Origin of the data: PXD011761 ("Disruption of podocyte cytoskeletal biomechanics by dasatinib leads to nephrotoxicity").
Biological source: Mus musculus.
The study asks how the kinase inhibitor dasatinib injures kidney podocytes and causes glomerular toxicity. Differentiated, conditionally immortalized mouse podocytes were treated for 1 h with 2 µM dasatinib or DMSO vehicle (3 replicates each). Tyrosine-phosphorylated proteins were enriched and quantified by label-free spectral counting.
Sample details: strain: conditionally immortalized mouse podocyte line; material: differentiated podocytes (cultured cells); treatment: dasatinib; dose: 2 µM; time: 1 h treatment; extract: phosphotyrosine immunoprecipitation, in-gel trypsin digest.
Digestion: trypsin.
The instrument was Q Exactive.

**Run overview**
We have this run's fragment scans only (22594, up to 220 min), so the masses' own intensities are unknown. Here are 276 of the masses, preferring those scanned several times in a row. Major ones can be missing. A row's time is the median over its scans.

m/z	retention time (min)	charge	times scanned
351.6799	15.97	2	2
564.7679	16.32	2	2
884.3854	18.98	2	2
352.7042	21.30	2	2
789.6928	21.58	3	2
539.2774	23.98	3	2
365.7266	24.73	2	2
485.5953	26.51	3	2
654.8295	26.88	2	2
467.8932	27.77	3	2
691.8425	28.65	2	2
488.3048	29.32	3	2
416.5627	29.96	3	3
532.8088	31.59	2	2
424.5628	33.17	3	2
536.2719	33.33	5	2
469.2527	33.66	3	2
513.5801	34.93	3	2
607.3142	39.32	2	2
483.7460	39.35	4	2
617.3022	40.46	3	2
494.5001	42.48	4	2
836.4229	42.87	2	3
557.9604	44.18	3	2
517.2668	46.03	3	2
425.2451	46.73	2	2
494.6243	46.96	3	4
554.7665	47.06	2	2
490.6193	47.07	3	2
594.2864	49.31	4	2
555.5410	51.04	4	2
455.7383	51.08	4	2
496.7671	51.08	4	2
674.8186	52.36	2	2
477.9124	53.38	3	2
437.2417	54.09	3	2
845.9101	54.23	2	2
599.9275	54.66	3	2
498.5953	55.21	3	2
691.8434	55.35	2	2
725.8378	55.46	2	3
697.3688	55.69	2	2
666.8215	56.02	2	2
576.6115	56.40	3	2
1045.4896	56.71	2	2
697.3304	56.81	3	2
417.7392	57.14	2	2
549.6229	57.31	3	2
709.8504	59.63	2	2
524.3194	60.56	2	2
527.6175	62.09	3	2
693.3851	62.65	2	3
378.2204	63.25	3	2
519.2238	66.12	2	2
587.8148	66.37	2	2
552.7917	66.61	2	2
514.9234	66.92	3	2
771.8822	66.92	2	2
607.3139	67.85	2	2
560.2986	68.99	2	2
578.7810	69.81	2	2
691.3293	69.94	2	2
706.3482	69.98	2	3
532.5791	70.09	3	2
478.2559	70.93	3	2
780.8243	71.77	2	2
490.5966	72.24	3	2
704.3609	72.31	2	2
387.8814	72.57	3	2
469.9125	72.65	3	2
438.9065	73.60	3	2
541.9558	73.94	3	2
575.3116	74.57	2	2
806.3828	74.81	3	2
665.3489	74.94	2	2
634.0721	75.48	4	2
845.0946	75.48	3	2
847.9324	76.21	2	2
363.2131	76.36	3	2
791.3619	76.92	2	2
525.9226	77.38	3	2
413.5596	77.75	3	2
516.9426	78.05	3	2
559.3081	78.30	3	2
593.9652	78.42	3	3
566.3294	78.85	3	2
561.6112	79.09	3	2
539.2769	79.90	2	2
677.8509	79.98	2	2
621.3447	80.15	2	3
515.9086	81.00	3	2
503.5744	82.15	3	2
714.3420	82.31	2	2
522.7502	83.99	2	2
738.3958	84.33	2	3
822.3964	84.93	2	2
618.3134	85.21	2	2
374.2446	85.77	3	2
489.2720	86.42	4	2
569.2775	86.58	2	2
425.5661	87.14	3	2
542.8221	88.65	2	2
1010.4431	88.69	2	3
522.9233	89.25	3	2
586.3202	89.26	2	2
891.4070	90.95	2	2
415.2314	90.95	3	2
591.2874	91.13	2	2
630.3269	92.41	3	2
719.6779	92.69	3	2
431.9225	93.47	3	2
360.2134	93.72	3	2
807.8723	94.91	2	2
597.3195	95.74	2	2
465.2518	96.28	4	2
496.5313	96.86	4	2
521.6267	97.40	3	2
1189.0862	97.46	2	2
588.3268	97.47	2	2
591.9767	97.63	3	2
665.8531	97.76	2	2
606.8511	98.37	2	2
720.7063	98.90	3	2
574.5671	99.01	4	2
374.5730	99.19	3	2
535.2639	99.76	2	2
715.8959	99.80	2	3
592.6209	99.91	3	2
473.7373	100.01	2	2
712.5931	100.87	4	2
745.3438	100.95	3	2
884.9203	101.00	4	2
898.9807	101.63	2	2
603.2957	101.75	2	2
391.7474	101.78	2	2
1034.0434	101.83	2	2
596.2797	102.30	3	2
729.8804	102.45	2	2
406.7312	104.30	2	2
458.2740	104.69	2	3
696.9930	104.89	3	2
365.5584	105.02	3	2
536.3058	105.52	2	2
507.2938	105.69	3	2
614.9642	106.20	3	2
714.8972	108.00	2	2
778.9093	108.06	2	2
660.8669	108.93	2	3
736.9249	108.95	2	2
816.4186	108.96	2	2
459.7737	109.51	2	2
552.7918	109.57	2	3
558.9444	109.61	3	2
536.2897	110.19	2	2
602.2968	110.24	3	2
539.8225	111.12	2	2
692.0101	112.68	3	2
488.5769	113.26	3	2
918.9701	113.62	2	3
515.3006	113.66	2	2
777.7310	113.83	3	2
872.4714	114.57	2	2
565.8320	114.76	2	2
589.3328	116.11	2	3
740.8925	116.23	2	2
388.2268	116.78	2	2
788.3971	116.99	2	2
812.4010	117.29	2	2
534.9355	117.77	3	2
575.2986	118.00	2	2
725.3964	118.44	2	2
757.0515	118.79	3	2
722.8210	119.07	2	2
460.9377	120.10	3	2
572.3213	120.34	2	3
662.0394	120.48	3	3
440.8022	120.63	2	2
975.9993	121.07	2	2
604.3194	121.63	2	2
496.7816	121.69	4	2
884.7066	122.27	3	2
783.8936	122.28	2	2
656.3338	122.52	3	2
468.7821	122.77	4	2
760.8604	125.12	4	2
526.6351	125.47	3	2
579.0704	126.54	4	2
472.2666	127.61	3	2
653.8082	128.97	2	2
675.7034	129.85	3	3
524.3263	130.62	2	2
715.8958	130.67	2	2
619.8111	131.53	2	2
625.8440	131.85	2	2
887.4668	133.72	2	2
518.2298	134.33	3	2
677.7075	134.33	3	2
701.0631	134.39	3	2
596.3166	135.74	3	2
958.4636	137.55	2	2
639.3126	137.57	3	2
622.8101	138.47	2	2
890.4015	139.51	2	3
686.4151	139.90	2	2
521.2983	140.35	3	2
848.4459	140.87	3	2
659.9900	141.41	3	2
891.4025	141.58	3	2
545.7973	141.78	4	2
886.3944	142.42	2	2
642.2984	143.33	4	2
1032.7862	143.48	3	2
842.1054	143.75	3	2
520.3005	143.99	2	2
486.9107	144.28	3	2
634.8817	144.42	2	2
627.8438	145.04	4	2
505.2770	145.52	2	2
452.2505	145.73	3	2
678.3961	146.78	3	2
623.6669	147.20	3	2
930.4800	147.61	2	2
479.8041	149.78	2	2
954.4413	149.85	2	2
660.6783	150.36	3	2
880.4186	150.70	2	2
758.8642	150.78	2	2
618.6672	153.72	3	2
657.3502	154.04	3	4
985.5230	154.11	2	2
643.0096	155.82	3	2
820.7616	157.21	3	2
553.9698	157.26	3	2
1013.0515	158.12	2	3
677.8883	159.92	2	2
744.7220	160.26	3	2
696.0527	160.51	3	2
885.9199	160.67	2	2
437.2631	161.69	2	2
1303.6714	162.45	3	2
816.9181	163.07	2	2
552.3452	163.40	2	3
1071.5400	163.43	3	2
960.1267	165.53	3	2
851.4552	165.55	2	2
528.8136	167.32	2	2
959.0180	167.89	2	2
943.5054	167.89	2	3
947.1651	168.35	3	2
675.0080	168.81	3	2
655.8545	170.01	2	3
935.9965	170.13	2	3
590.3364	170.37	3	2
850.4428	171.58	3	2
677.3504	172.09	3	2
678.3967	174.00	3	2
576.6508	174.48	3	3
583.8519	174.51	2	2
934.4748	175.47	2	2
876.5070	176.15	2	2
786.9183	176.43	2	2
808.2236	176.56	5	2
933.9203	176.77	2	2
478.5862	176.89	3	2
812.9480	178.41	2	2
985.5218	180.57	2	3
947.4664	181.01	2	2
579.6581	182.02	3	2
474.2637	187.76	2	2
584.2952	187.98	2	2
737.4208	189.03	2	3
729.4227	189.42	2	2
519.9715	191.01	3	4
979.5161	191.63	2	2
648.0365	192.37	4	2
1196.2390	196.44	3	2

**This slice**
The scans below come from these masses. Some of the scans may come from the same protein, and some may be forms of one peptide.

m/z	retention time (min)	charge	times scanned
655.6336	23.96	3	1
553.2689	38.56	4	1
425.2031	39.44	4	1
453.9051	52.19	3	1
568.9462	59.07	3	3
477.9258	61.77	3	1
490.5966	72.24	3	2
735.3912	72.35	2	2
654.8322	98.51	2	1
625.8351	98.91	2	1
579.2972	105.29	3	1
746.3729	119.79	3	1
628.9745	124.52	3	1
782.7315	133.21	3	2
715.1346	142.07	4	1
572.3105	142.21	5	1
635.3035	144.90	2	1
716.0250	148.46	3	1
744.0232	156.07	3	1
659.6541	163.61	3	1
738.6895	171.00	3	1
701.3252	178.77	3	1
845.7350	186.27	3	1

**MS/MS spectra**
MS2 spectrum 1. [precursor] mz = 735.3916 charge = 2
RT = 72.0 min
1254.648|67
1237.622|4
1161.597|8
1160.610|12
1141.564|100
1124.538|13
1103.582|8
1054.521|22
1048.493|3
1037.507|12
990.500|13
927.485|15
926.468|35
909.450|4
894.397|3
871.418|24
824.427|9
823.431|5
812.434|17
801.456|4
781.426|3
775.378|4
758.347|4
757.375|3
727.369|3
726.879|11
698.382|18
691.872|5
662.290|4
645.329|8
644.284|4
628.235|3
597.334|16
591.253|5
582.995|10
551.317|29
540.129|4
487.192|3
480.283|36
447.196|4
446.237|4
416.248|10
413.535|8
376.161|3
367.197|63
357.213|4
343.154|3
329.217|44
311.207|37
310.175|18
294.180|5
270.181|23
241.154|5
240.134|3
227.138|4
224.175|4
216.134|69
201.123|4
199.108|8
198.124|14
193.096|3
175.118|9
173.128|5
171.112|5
Annotated peaks: {"310.175": "y2 +YK", "367.197": "y3 +G", "480.283": "y4 +L", "551.317": "y5 +A", "698.382": "y6 +F", "812.434": "y7 +N", "926.468": "y8 +N", "1054.521": "y9 +Q", "1141.564": "y10 +S", "1254.648": "y11 +L", "691.872": "y12++ +K", "216.134": "b2 +SK", "329.217": "b3 +L", "416.248": "b4 +S", "990.500": "b9", "1103.582": "b10 +L", "1160.610": "b11 +G", "909.450": "y8-NH3", "1037.507": "y9-NH3", "1124.538": "y10-NH3", "1237.622": "y11-NH3", "198.124": "b2-H2O", "199.108": "b2-NH3", "311.207": "b3-H2O", "726.879": "precursor-NH3++", "171.112": "internal LG", "173.128": "internal LS-CO", "201.123": "internal LS", "376.161": "internal NNF", "446.237": "internal NFAL", "447.196": "internal NNFA"}
What it could be:
1) SKLSQNNFALGYK | 99%
Source protein: Non-selective voltage-gated ion channel VDAC3 (Vdac3, Q60931)

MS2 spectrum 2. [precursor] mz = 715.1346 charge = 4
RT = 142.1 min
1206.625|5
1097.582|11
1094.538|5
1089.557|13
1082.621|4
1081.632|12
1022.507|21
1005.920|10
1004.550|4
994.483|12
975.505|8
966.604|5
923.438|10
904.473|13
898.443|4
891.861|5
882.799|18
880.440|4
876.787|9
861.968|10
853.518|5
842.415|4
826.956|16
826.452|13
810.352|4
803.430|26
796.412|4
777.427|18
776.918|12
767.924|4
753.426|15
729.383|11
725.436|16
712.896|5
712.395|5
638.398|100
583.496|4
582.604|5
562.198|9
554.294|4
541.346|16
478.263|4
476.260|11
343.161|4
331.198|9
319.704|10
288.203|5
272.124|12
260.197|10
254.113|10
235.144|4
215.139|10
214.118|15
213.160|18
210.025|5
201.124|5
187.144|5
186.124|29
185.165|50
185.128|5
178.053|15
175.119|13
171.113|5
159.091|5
Annotated peaks: {"260.197": "y2 +LK", "725.436": "y7", "853.518": "y8 +K", "966.604": "y9 +L", "1081.632": "y10 +D", "712.395": "y13++ +ENV", "776.918": "y14++ +E", "826.452": "y15++ +V", "861.968": "y16++ +A", "213.160": "b2 +VI", "1022.507": "b9", "1206.625": "b11 +IA", "904.473": "b25+++", "767.924": "y14-H2O++", "880.440": "b16-NH3++", "994.483": "b18-NH3++", "185.165": "a2", "343.161": "internal ENV", "159.091": "Imm-W", "712.896": "y13++ isotope", "777.427": "y14++ isotope", "826.956": "y15++ isotope"}
What it could be:
1) VIEVSHWGNIAVEENVDLKHTGAVLK | 99%
Source protein: Dolichyl-diphosphooligosaccharide--protein glycosyltransferase subunit 1 (Rpn1, Q91YQ5)

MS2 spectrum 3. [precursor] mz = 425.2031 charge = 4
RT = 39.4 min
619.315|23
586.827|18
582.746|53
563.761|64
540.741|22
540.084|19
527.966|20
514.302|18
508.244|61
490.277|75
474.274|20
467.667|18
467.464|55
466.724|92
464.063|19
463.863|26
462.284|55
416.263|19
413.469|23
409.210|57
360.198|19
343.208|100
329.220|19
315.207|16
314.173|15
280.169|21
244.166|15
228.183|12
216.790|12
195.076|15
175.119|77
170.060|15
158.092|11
Annotated peaks: {"175.119": "y1 +R", "280.169": "y4++ +ERV", "409.210": "y6++ +EE", "466.724": "y7++ +D", "343.208": "b3 +RVS", "490.277": "b4 +F", "619.315": "b5 +E", "158.092": "y1-NH3", "228.183": "a2", "462.284": "a4"}
What it could be:
1) RVSFEM(ox)DEEERVR | 99%
Source protein: MICOS complex subunit Mic25 (Chchd6, Q91VN4)

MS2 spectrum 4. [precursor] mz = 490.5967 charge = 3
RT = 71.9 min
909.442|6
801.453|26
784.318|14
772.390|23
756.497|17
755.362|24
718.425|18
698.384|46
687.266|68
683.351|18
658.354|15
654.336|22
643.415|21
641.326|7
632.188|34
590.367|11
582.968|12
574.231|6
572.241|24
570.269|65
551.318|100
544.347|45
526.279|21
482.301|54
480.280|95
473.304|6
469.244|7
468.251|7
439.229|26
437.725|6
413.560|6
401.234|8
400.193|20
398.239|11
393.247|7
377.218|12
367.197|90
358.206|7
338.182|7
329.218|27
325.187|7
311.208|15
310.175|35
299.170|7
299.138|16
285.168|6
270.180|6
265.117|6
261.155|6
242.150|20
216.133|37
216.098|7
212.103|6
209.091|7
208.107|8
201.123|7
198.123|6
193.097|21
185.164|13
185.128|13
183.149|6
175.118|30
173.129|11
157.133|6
The same neutral mass as scan 1, at another charge and at about the same time. The peaks in common include scan 1's b2, b3, y2, y3, y4, y5 and y6.
Annotated peaks: {"310.175": "y2 +YK", "367.197": "y3 +G", "480.280": "y4 +L", "551.318": "y5 +A", "698.384": "y6 +F", "216.133": "b2 +SK", "329.218": "b3 +L", "658.354": "b6 +SQN", "772.390": "b7 +N", "909.442": "y8-NH3", "198.123": "b2-H2O", "311.208": "b3-H2O", "398.239": "b4-H2O", "641.326": "b6-NH3", "755.362": "b7-NH3", "157.133": "internal AL-CO", "173.129": "internal LS-CO", "185.128": "internal AL", "201.123": "internal LS", "216.098": "internal SQ", "242.150": "internal ALG"}
What it could be:
1) SKLSQNNFALGYK | 99%
Source protein: Non-selective voltage-gated ion channel VDAC3 (Vdac3, Q60931)

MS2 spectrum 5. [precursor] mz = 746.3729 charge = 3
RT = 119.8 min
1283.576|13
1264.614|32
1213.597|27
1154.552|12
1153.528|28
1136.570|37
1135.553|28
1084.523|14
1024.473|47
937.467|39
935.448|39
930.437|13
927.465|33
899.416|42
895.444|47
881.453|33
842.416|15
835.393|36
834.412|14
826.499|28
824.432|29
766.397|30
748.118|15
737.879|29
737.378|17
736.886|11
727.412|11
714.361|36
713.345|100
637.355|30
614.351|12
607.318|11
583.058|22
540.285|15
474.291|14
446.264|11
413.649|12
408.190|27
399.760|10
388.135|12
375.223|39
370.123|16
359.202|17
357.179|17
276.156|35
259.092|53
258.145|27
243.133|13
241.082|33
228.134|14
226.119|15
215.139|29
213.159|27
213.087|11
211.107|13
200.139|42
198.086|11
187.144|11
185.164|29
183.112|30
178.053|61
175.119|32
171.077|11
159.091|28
Annotated peaks: {"276.156": "y2 +EK", "375.223": "y3 +V", "474.291": "y4 +V", "637.355": "y5 +Y", "766.397": "y6 +E", "895.444": "y7 +E", "1024.473": "y8 +E", "1153.528": "y9 +E", "614.351": "b5", "826.499": "b7 +VL", "607.318": "b10++ +EEE", "258.145": "y2-H2O", "370.123": "internal EEE-H2O", "388.135": "internal EEE"}
What it could be:
1) KKVEEVLEEEEEEYVVEK | 99%
Source protein: Chromobox protein homolog 1 (Cbx1, P83917)

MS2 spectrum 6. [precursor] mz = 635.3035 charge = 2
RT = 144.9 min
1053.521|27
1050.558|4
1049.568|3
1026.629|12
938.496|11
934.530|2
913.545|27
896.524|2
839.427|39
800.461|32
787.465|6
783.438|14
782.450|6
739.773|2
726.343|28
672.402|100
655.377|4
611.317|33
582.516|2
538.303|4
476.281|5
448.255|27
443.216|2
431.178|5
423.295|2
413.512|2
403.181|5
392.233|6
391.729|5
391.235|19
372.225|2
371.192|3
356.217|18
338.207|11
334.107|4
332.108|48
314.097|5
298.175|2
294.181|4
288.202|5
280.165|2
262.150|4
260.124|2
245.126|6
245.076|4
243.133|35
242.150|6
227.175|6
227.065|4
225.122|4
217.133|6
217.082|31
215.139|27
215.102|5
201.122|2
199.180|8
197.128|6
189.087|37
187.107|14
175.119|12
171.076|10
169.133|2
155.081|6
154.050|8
Annotated peaks: {"294.181": "y2 +FK", "391.235": "y3 +P", "448.255": "y4 +G", "611.317": "y5 +Y", "726.343": "y6 +D", "839.427": "y7 +L", "938.496": "y8 +V", "1053.521": "y9 +D", "217.082": "b2 +SE", "332.108": "b3 +D", "431.178": "b4 +V", "314.097": "b3-H2O", "189.087": "a2", "403.181": "a4"}
What it could be:
1) SEDVLDYGPFK | 99%
Source protein: Dolichyl-diphosphooligosaccharide--protein glycosyltransferase subunit 1 (Rpn1, Q91YQ5)
Apparently also in the isolation window: ELLLQPVTISR (2+, m/z 634.88): y1 175.119, b2 243.133, y2 262.150, b3 356.217, y4 476.281, y6 672.402, y7 800.461, y8 913.545, y9 1026.629

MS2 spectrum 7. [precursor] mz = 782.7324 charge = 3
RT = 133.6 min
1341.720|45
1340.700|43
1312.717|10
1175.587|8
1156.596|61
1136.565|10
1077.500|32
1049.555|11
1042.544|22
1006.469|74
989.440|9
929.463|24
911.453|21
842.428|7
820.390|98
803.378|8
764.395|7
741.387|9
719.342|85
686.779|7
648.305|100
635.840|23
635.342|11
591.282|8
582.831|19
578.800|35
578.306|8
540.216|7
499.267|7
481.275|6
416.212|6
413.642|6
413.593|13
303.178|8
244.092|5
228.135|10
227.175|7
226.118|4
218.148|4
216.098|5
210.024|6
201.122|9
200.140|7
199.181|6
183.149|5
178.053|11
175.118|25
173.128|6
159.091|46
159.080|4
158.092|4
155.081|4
Annotated peaks: {"175.118": "y1 +R", "591.282": "y5", "648.305": "y6 +G", "719.342": "y7 +A", "820.390": "y8 +T", "1006.469": "y9 +W", "1077.500": "y10 +A", "499.267": "b4", "741.387": "b6 +IE", "842.428": "b7 +T", "929.463": "b8 +S", "1042.544": "b9 +I", "1156.596": "b10 +N", "578.800": "b10++", "635.342": "b11++ +L", "1340.700": "b12 +A", "158.092": "y1-NH3", "989.440": "y9-NH3", "911.453": "b8-H2O", "1312.717": "a12", "173.128": "internal SI-CO", "200.140": "internal IN-CO", "201.122": "internal SI", "216.098": "internal NT", "228.135": "internal IN", "244.092": "internal NE", "416.212": "internal TSIN", "159.091": "Imm-W"}
What it could be:
1) VNERIETSINLAWTAGSNNTR | 99%
Source protein: Non-selective voltage-gated ion channel VDAC3 (Vdac3, Q60931)

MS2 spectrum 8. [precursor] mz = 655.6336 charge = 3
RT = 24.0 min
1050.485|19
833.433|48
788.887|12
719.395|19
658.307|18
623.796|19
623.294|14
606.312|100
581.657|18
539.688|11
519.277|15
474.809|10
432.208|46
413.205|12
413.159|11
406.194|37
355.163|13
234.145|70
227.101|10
Annotated peaks: {"234.145": "y2 +SK", "406.194": "y4 +GD", "519.277": "y5 +L", "606.312": "y6 +S", "719.395": "y7 +L", "833.433": "y8 +N", "1050.485": "y10 +GC(cam)", "432.208": "b4", "658.307": "b6 +PE", "227.101": "internal PE", "355.163": "internal PEQ"}
What it could be:
1) TSKDPEQEGC(cam)NLSLGDSK | 99%
Source protein: Endothelial lipase (Lipg, Q9WVG5)

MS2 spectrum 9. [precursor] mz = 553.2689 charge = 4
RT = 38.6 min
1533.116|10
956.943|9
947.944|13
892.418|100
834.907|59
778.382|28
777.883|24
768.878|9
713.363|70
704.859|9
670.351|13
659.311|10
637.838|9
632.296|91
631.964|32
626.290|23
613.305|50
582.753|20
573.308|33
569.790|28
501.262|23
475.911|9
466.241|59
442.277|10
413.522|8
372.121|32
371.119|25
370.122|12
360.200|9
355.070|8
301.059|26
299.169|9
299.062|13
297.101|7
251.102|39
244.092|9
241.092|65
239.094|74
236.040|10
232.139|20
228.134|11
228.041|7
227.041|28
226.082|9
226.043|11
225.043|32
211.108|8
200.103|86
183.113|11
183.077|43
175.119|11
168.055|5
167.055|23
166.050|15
Annotated peaks: {"175.119": "y1 +R", "232.139": "y2 +G", "501.262": "y8++", "569.790": "y9++ +H", "613.305": "y10++ +S", "713.363": "y12++ +SL", "475.911": "y12+++", "777.883": "y13++ +E", "834.907": "y14++ +N", "892.418": "y15++ +D", "200.103": "b2 +AQ", "299.169": "b3 +V", "768.878": "y13-H2O++", "183.077": "b2-NH3", "228.134": "internal QV", "244.092": "internal QD", "778.382": "y13++ isotope"}
What it could be:
1) AQVQDNESLSHLNREQEGR | 99%
Source protein: Golgin subfamily A member 2 (Golga2, Q921M4)

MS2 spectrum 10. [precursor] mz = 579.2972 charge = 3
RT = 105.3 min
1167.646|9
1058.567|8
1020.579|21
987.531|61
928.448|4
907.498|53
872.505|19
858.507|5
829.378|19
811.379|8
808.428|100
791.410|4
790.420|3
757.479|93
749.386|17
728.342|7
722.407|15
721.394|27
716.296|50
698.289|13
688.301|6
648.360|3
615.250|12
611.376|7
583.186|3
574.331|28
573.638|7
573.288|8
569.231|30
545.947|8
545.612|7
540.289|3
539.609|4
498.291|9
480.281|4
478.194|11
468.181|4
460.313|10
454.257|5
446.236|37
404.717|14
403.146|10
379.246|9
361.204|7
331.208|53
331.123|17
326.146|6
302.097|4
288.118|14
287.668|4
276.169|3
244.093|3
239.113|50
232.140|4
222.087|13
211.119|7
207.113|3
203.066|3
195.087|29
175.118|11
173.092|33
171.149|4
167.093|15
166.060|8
Annotated peaks: {"175.118": "y1 +R", "232.140": "y2 +G", "331.208": "y3 +V", "446.236": "y4 +D", "574.331": "y5 +K", "287.668": "y5++", "721.394": "y6 +F", "361.204": "y6++", "808.428": "y7 +S", "404.717": "y7++", "907.498": "y8 +V", "454.257": "y8++", "1020.579": "y9 +L", "1167.646": "y10 +F", "648.360": "y11++ +Q", "749.386": "y13++ +SD", "545.612": "y14+++ +H", "239.113": "b2 +TH", "326.146": "b3 +S", "569.231": "b5 +DQ", "716.296": "b6 +F", "829.378": "b7 +L", "928.448": "b8 +V", "790.420": "y7-H2O", "791.410": "y7-NH3", "698.289": "b6-H2O", "811.379": "b7-H2O", "211.119": "a2", "688.301": "a6", "573.288": "precursor-H2O+++", "203.066": "internal SD", "244.093": "internal DQ", "276.169": "internal FK", "331.123": "internal SDQ", "468.181": "internal HSDQ", "478.194": "internal SDQF", "545.947": "y14+++ isotope"}
What it could be:
1) THSDQFLVSFKDVGR | 99%
Source protein: ATP synthase F(1) complex subunit gamma, mitochondrial (Atp5f1c, Q91VR2)

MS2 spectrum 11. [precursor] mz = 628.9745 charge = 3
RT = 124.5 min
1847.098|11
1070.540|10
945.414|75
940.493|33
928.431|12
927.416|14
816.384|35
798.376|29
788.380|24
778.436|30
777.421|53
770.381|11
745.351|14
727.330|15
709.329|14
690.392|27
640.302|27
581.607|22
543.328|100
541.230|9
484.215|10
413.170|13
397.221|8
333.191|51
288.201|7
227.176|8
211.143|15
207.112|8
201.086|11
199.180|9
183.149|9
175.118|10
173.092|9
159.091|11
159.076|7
Annotated peaks: {"333.191": "y2 +WK", "543.328": "y4 +PL", "690.392": "y5 +F", "777.421": "y6 +S", "940.493": "y7 +Y", "745.351": "b7", "816.384": "b8 +A", "945.414": "b9 +E", "484.215": "b4-H2O", "541.230": "b5-H2O", "640.302": "b6-H2O", "727.330": "b7-H2O", "798.376": "b8-H2O", "927.416": "b9-H2O", "159.076": "internal SA", "173.092": "internal AE-CO", "183.149": "internal PL-CO", "201.086": "internal AE", "211.143": "internal PL", "397.221": "internal PLW", "159.091": "Imm-W"}
What it could be:
1) ETDRGVSAEYSFPLWK | 90%
Source protein: Sorting and assembly machinery component 50 homolog (Samm50, Q8BGH2)

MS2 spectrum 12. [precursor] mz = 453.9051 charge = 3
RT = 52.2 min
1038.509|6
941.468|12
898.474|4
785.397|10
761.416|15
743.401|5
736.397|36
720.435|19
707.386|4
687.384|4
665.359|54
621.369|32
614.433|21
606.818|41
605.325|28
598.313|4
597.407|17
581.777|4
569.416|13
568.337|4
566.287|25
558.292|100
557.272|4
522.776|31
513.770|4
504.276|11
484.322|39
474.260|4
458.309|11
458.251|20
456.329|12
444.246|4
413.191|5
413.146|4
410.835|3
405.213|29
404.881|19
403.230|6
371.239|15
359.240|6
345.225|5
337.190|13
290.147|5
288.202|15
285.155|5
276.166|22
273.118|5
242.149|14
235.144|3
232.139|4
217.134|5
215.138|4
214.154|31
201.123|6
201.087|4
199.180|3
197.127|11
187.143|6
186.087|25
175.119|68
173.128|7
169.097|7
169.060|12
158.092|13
Annotated peaks: {"175.119": "y1 +R", "290.147": "y2 +D", "403.230": "y3 +I", "337.190": "y5++ +NR", "458.251": "y7++ +LE", "522.776": "y8++ +E", "606.818": "y10++ +PA", "404.881": "y10+++", "558.292": "b5", "158.092": "y1-NH3", "273.118": "y2-NH3", "785.397": "y6-NH3", "898.474": "y7-NH3", "513.770": "y8-H2O++", "217.134": "a2"}
What it could be:
1) FPAELENRIDR | 99%
Source protein: Golgin subfamily A member 7 (Golga7, Q91W53)

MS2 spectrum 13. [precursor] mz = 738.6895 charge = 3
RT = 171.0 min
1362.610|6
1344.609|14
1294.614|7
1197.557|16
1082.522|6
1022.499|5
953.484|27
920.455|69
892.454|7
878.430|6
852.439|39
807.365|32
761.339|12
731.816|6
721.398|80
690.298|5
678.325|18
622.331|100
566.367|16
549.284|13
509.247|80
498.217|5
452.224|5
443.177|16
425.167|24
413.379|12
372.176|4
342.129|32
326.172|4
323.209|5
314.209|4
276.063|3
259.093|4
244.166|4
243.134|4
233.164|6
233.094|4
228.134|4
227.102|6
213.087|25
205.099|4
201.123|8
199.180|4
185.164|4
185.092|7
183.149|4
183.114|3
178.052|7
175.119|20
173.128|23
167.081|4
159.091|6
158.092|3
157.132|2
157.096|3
Annotated peaks: {"175.119": "y1 +R", "452.224": "y3 +NY", "509.247": "y4 +G", "622.331": "y5 +I", "721.398": "y6 +V", "852.439": "y7 +M", "953.484": "y8 +T", "1082.522": "y9 +E", "1197.557": "y10 +D", "1294.614": "y11 +P", "549.284": "b4", "678.325": "b5 +E", "807.365": "b6 +E", "920.455": "b7 +I", "1362.610": "b11", "158.092": "y1-NH3", "1344.609": "b11-H2O", "892.454": "a7", "185.092": "internal PD-CO", "205.099": "internal TM-CO", "213.087": "internal PD", "233.094": "internal TM", "243.134": "internal IE", "259.093": "internal EE", "326.172": "internal IPD", "342.129": "internal PDE", "372.176": "internal IEE", "443.177": "internal PDET"}
What it could be:
1) KC(cam)FIEEIPDETMVIGNYR | 99%
Source protein: Transmembrane emp24 domain-containing protein 9 (Tmed9, Q99KF1)

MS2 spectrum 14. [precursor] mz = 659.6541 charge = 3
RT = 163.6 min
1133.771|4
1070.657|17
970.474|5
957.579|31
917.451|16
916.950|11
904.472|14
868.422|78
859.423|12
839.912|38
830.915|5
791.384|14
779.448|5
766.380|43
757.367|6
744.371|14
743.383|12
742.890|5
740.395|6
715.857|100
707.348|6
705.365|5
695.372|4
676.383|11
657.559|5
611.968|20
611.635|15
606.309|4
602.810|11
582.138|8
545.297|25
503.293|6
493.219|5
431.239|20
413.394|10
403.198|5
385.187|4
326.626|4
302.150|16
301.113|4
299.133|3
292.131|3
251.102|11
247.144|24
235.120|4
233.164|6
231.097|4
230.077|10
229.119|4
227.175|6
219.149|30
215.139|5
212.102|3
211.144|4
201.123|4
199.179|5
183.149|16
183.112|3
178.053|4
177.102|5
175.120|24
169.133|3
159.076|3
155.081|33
Annotated peaks: {"175.120": "y1 +R", "493.219": "y4 +AC(cam)S", "705.365": "y6 +LV", "431.239": "y7++ +R", "545.297": "y9++ +LD", "602.810": "y10++ +D", "715.857": "y12++ +PE", "766.380": "y13++ +T", "839.912": "y14++ +F", "868.422": "y15++ +G", "916.950": "y16++ +P", "611.635": "y16+++", "299.133": "b4", "707.348": "y12-NH3++", "757.367": "y13-H2O++", "830.915": "y14-H2O++", "859.423": "y15-H2O++", "155.081": "internal PG", "201.123": "internal DL-CO", "229.119": "internal DL", "302.150": "internal PGF", "403.198": "internal PGFT", "611.968": "y16+++ isotope", "917.451": "y16++ isotope"}
What it could be:
1) GSPGFTPEDLDRLVAC(cam)SR | 99%
Source protein: Breast cancer anti-estrogen resistance protein 1 (Bcar1, Q61140)

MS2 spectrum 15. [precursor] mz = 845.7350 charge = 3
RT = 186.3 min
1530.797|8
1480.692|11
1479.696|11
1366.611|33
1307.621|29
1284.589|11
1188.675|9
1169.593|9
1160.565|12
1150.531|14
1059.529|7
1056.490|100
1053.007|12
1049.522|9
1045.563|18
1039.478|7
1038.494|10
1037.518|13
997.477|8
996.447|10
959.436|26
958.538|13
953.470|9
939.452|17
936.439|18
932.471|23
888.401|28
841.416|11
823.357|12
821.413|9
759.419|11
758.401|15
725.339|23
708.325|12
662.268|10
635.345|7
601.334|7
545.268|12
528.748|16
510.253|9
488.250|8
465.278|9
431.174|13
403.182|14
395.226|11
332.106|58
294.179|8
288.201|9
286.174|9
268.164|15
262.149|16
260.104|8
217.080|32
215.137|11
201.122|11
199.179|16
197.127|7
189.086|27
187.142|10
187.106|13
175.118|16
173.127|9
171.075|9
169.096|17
Against scan 6, this peptide measures about 1265.59 Da heavier. The peaks in common include that scan's b2, b3, b4 and y2.
Annotated peaks: {"294.179": "y2 +FK", "395.226": "y3 +T", "510.253": "y4 +D", "725.339": "y6 +SQ", "888.401": "y7 +Y", "959.436": "y8 +A", "1056.490": "y9 +P", "528.748": "y9++", "1284.589": "y11 +DI", "1053.007": "y18++", "217.080": "b2 +SE", "332.106": "b3 +D", "431.174": "b4 +V", "1366.611": "b12", "1479.696": "b13 +I", "708.325": "y6-NH3", "1038.494": "y9-H2O", "1039.478": "y9-NH3", "189.086": "a2", "403.182": "a4", "169.096": "internal PA", "488.250": "internal PFKD", "601.334": "internal PFKDI", "662.268": "internal PAYSQD", "1480.692": "b13 isotope"}
What it could be:
1) SEDVLDYGPFKDIPAYSQDTFK | 99%
Source protein: Dolichyl-diphosphooligosaccharide--protein glycosyltransferase subunit 1 (Rpn1, Q91YQ5)

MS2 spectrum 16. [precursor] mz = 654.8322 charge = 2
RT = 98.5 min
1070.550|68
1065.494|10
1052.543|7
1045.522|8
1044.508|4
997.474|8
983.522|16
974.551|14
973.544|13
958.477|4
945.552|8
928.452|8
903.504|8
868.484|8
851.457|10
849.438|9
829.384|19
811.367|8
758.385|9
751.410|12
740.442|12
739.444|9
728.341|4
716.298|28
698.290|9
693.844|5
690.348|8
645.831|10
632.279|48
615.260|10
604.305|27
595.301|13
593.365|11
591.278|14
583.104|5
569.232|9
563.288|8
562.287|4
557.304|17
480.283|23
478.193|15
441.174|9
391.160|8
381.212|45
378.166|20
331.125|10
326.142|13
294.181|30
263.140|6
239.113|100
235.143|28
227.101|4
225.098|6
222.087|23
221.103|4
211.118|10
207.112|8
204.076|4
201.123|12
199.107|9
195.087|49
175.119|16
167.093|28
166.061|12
Relative to scan 10, the neutral mass is about 427.22 Da lighter. The peaks in common include scan 10's b2, b3, b5, b6, b7 and b8. Shifted by that mass: that scan's y6 to 294.181 (y2 here), y7 to 381.212 (y3 here), y8 to 480.283 (y4 here), y9 to 593.365 (y5 here), y10 to 740.442 (y6 here).
Annotated peaks: {"294.181": "y2 +FK", "381.212": "y3 +S", "480.283": "y4 +V", "593.365": "y5 +L", "740.442": "y6 +F", "868.484": "y7 +Q", "983.522": "y8 +D", "1070.550": "y9 +S", "604.305": "y10++ +H", "239.113": "b2 +TH", "326.142": "b3 +S", "441.174": "b4 +D", "569.232": "b5 +Q", "716.298": "b6 +F", "829.384": "b7 +L", "928.452": "b8 +V", "851.457": "y7-NH3", "1052.543": "y9-H2O", "595.301": "y10-H2O++", "221.103": "b2-H2O", "698.290": "b6-H2O", "811.367": "b7-H2O", "997.474": "b9-H2O", "211.118": "a2", "645.831": "precursor-H2O++", "225.098": "internal HS", "331.125": "internal SDQ", "391.160": "internal DQF", "478.193": "internal SDQF"}
What it could be:
1) THSDQFLVSFK | 99%
Source protein: ATP synthase F(1) complex subunit gamma, mitochondrial (Atp5f1c, Q91VR2)

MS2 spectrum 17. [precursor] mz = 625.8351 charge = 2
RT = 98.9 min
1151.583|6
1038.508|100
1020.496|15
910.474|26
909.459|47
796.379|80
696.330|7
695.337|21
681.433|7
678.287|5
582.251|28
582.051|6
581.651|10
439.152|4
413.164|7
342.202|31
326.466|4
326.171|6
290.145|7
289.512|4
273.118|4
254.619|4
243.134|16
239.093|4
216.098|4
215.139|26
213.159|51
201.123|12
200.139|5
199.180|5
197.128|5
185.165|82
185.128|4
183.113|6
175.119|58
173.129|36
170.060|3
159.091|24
Annotated peaks: {"175.119": "y1 +R", "290.145": "y2 +D", "582.251": "y4 +YE", "695.337": "y5 +I", "796.379": "y6 +T", "909.459": "y7 +I", "1038.508": "y8 +E", "1151.583": "y9 +I", "213.159": "b2 +VI", "342.202": "b3 +E", "273.118": "y2-NH3", "1020.496": "y8-H2O", "185.165": "a2", "197.128": "internal IT-H2O", "215.139": "internal IT", "243.134": "internal IE"}
What it could be:
1) VIEITIYEDR | 99%
Source protein: Golgin subfamily A member 7 (Golga7, Q91W53)

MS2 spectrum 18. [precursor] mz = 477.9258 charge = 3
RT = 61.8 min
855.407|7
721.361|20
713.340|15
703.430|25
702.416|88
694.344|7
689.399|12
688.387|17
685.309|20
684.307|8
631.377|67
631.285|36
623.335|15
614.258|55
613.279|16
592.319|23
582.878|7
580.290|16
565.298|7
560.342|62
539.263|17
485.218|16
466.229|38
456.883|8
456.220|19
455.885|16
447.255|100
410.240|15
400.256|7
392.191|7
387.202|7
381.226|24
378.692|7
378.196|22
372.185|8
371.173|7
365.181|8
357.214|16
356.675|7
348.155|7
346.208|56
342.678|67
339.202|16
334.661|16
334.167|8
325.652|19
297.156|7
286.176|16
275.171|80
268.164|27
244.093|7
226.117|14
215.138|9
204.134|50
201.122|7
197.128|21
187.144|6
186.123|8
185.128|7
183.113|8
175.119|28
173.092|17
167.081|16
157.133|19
Annotated peaks: {"204.134": "y2 +GK", "275.171": "y3 +A", "346.208": "y4 +A", "447.255": "y5 +T", "560.342": "y6 +L", "631.377": "y7 +A", "702.416": "y8 +A", "631.285": "b5", "186.123": "y2-H2O", "371.173": "b3-NH3", "485.218": "b4-NH3", "613.279": "b5-H2O", "614.258": "b5-NH3", "356.675": "b6-H2O++", "392.191": "b7-H2O++", "855.407": "b8-NH3", "157.133": "internal AL-CO", "173.092": "internal TA", "185.128": "internal AL", "187.144": "internal LT-CO", "197.128": "internal LT-H2O", "215.138": "internal LT", "244.093": "internal NE", "268.164": "internal ALT-H2O", "286.176": "internal ALT", "357.214": "internal AALT", "372.185": "internal KNE"}
What it could be:
1) QMKNEVAALTAAGK | 99%
Source protein: ATP synthase F(1) complex subunit gamma, mitochondrial (Atp5f1c, Q91VR2)

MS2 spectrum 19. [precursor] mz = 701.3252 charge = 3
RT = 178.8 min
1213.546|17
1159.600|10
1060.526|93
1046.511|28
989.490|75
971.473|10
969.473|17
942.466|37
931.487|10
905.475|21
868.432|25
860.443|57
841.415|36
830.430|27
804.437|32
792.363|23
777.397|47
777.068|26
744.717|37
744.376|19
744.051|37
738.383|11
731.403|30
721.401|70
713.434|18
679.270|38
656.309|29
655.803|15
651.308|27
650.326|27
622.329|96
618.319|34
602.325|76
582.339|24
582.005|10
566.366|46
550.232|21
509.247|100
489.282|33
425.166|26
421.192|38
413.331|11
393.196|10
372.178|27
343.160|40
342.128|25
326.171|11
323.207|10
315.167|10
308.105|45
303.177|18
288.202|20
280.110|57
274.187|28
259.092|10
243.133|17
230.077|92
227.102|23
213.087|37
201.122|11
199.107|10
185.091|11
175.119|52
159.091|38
Against scan 13, the neutral mass is about 112.09 Da lighter. Shared peaks include scan 13's y1, y4, y5 and y6.
Annotated peaks: {"175.119": "y1 +R", "509.247": "y4 +GNY", "622.329": "y5 +I", "721.401": "y6 +V", "868.432": "y7 +M(ox)", "969.473": "y8 +T", "1213.546": "y10 +DE", "655.803": "y11++ +P", "971.473": "y16++", "308.105": "b2 +C(cam)F", "421.192": "b3 +I", "550.232": "b4 +E", "679.270": "b5 +E", "792.363": "b6 +I", "804.437": "y7-CH4SO", "280.110": "a2", "393.196": "a3", "326.171": "internal IPD", "342.128": "internal PDE", "372.178": "internal IEE"}
What it could be:
1) C(cam)FIEEIPDETM(ox)VIGNYR | 99%
Source protein: Transmembrane emp24 domain-containing protein 9 (Tmed9, Q99KF1) (or a close relative)

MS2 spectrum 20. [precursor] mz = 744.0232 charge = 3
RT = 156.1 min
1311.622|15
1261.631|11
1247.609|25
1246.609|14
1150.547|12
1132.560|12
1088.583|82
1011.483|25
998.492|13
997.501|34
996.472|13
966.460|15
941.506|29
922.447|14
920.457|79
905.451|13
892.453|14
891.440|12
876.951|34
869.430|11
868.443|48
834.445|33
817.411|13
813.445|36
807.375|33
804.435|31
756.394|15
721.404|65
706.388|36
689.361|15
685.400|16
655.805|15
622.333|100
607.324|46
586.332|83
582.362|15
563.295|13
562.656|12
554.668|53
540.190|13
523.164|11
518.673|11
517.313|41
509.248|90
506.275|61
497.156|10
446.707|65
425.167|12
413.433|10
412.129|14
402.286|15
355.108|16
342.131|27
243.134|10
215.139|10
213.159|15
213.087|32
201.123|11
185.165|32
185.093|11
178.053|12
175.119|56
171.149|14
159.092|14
Against scan 13, the neutral mass is about 16.00 Da heavier. The peaks in common include scan 13's b6, b7, y1, y4, y5 and y6. Moved by the same mass: scan 13's y7 to 868.443.
Annotated peaks: {"175.119": "y1 +R", "509.248": "y4 +GNY", "622.333": "y5 +I", "721.404": "y6 +V", "868.443": "y7 +M(ox)", "655.805": "y11++", "807.375": "b6", "920.457": "b7 +I", "804.435": "y7-CH4SO", "1246.609": "y11-CH4SO", "342.131": "internal PDE"}
What it could be:
1) KC(cam)FIEEIPDETM(ox)VIGNYR | 90%
Source protein: Transmembrane emp24 domain-containing protein 9 (Tmed9, Q99KF1)

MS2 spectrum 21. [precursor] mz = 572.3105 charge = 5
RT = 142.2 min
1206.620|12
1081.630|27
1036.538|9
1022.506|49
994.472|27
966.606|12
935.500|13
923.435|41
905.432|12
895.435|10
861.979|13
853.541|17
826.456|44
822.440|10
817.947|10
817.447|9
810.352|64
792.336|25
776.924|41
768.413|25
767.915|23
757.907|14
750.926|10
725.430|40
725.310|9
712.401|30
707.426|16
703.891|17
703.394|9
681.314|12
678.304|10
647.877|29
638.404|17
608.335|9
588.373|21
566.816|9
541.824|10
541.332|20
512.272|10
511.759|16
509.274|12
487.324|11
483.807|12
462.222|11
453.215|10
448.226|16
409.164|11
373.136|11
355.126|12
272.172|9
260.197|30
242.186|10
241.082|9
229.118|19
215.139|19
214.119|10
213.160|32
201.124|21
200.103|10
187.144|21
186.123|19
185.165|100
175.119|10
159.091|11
The same neutral mass as scan 2, in a different charge state and at about the same time. Recurring here: scan 2's y2, y7, y9, y10, y13++, y14++, y15++ and y16++.
Annotated peaks: {"260.197": "y2 +LK", "487.324": "y5 +GAV", "588.373": "y6 +T", "725.430": "y7 +H", "853.541": "y8 +K", "966.606": "y9 +L", "483.807": "y9++", "1081.630": "y10 +D", "541.332": "y10++", "647.877": "y12++ +NV", "712.401": "y13++ +E", "776.924": "y14++ +E", "826.456": "y15++ +V", "861.979": "y16++ +A", "213.160": "b2 +VI", "1022.506": "b9", "511.759": "b9++", "1206.620": "b11 +IA", "242.186": "y2-H2O", "707.426": "y7-H2O", "703.394": "y13-H2O++", "703.891": "y13-NH3++", "767.915": "y14-H2O++", "768.413": "y14-NH3++", "817.447": "y15-H2O++", "817.947": "y15-NH3++", "185.165": "a2", "186.123": "internal NV-CO", "201.124": "internal EV-CO", "214.119": "internal NV", "229.118": "internal EV", "355.126": "internal EEN-H2O", "373.136": "internal EEN", "159.091": "Imm-W"}
What it could be:
1) VIEVSHWGNIAVEENVDLKHTGAVLK | 99%
Source protein: Dolichyl-diphosphooligosaccharide--protein glycosyltransferase subunit 1 (Rpn1, Q91YQ5)

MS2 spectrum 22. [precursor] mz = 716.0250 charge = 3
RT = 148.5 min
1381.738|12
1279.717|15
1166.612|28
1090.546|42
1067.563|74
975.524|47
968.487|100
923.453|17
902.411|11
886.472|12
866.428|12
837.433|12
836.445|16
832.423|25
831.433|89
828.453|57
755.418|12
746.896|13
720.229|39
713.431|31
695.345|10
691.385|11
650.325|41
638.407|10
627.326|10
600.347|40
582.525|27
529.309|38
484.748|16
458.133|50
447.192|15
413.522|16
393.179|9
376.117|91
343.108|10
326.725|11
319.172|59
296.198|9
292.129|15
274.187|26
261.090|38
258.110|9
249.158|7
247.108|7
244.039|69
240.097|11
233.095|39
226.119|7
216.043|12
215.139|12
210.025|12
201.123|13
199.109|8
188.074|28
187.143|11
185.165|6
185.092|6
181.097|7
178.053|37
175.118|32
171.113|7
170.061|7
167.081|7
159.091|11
Annotated peaks: {"175.118": "y1 +R", "319.172": "y3 +SG", "831.433": "y8", "968.487": "y9 +H", "484.748": "y9++", "1067.563": "y10 +V", "1166.612": "y11 +V", "1279.717": "y12 +L", "836.445": "y15++ +YQT", "261.090": "b2 +ME", "376.117": "b3 +D", "233.095": "a2", "393.179": "internal YQT"}
What it could be:
1) MEDVYQTLVVHGQVLDSGR | 99%
Source protein: Breast cancer anti-estrogen resistance protein 1 (Bcar1, Q61140)

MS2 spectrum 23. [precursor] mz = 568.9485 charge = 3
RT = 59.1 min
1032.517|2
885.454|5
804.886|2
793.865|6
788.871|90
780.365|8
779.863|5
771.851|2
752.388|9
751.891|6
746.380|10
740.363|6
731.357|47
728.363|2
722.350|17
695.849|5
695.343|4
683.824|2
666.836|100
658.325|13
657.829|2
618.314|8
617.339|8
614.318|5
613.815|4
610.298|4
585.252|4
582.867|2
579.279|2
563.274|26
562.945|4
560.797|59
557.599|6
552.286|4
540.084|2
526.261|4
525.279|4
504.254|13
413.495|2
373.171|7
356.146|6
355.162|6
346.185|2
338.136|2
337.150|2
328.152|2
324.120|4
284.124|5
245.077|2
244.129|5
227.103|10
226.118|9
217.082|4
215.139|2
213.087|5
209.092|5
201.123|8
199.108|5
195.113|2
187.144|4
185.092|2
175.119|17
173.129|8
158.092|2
Annotated peaks: {"175.119": "y1 +R", "346.185": "y3 +GN", "504.254": "y5 +GT", "617.339": "y6 +L", "746.380": "y7 +E", "525.279": "y9++ +FR", "560.797": "y10++ +A", "618.314": "y11++ +D", "666.836": "y12++ +P", "731.357": "y13++ +E", "788.871": "y14++ +D", "244.129": "b2 +KD", "373.171": "b3 +E", "585.252": "b5 +PD", "158.092": "y1-NH3", "728.363": "y7-H2O", "885.454": "y8-NH3", "1032.517": "y9-NH3", "552.286": "y10-NH3++", "657.829": "y12-H2O++", "658.325": "y12-NH3++", "722.350": "y13-H2O++", "779.863": "y14-H2O++", "780.365": "y14-NH3++", "226.118": "b2-H2O", "227.103": "b2-NH3", "355.162": "b3-H2O", "356.146": "b3-NH3", "284.124": "b5-H2O++", "562.945": "precursor-H2O+++", "563.274": "precursor-NH3+++", "185.092": "internal PD-CO", "213.087": "internal PD", "217.082": "internal DE-CO", "245.077": "internal DE"}
What it could be:
1) KDEPDAFRELGTGNR | 99%
Source protein: Prolyl 4-hydroxylase subunit alpha-1 (P4ha1, Q60715)

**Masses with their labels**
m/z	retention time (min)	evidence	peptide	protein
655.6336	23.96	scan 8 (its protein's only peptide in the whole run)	TSKDPEQEGC(cam)NLSLGDSK	Lipg (rests on one peptide)
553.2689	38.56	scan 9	AQVQDNESLSHLNREQEGR	Golga2
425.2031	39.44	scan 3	RVSFEM(ox)DEEERVR	Chchd6
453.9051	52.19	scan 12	FPAELENRIDR	Golga7
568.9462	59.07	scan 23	KDEPDAFRELGTGNR	P4ha1
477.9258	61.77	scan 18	QMKNEVAALTAAGK	Atp5f1c
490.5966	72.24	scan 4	SKLSQNNFALGYK	Vdac3
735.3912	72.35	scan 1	SKLSQNNFALGYK	Vdac3
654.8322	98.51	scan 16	THSDQFLVSFK	Atp5f1c
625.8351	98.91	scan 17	VIEITIYEDR	Golga7
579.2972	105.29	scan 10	THSDQFLVSFKDVGR	Atp5f1c
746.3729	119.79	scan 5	KKVEEVLEEEEEEYVVEK	Cbx1
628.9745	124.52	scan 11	ETDRGVSAEYSFPLWK	Samm50
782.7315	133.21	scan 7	VNERIETSINLAWTAGSNNTR	Vdac3
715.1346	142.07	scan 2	VIEVSHWGNIAVEENVDLKHTGAVLK	Rpn1
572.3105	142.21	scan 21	VIEVSHWGNIAVEENVDLKHTGAVLK	Rpn1
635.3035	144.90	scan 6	SEDVLDYGPFK	Rpn1
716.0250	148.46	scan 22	MEDVYQTLVVHGQVLDSGR	Bcar1
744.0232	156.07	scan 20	KC(cam)FIEEIPDETM(ox)VIGNYR	Tmed9
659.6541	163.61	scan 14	GSPGFTPEDLDRLVAC(cam)SR	Bcar1
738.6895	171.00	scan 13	KC(cam)FIEEIPDETMVIGNYR	Tmed9
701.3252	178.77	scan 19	C(cam)FIEEIPDETM(ox)VIGNYR	Tmed9 (or a close relative)
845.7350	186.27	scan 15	SEDVLDYGPFKDIPAYSQDTFK	Rpn1

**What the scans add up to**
- Scans 1, 4 and 7: 2 peptides of Non-selective voltage-gated ion channel VDAC3 (Vdac3, Q60931). These scans cover residues 162-174 and 198-218 of its 283 residues.
- Scans 2, 6, 15 and 21: 3 peptides of Dolichyl-diphosphooligosaccharide--protein glycosyltransferase subunit 1 (Rpn1, Q91YQ5). These scans cover residues 195-216 and 234-259 of its 608 residues.
- Scans 10, 16 and 18: 3 peptides of ATP synthase F(1) complex subunit gamma, mitochondrial (Atp5f1c, Q91VR2). These scans cover residues 113-126 and 144-158 of its 298 residues.
- Scans 12 and 17: 2 peptides of Golgin subfamily A member 7 (Golga7, Q91W53). These scans cover residues 30-40 and 122-131 of its 137 residues.
- Scans 13, 19 and 20: 2 peptides of Transmembrane emp24 domain-containing protein 9 (Tmed9, Q99KF1). These scans cover residues 48-65 of its 235 residues. 1 of the peptides could also come from a close relative.
- Scans 14 and 22: 2 peptides of Breast cancer anti-estrogen resistance protein 1 (Bcar1, Q61140). These scans cover residues 552-588 of its 874 residues.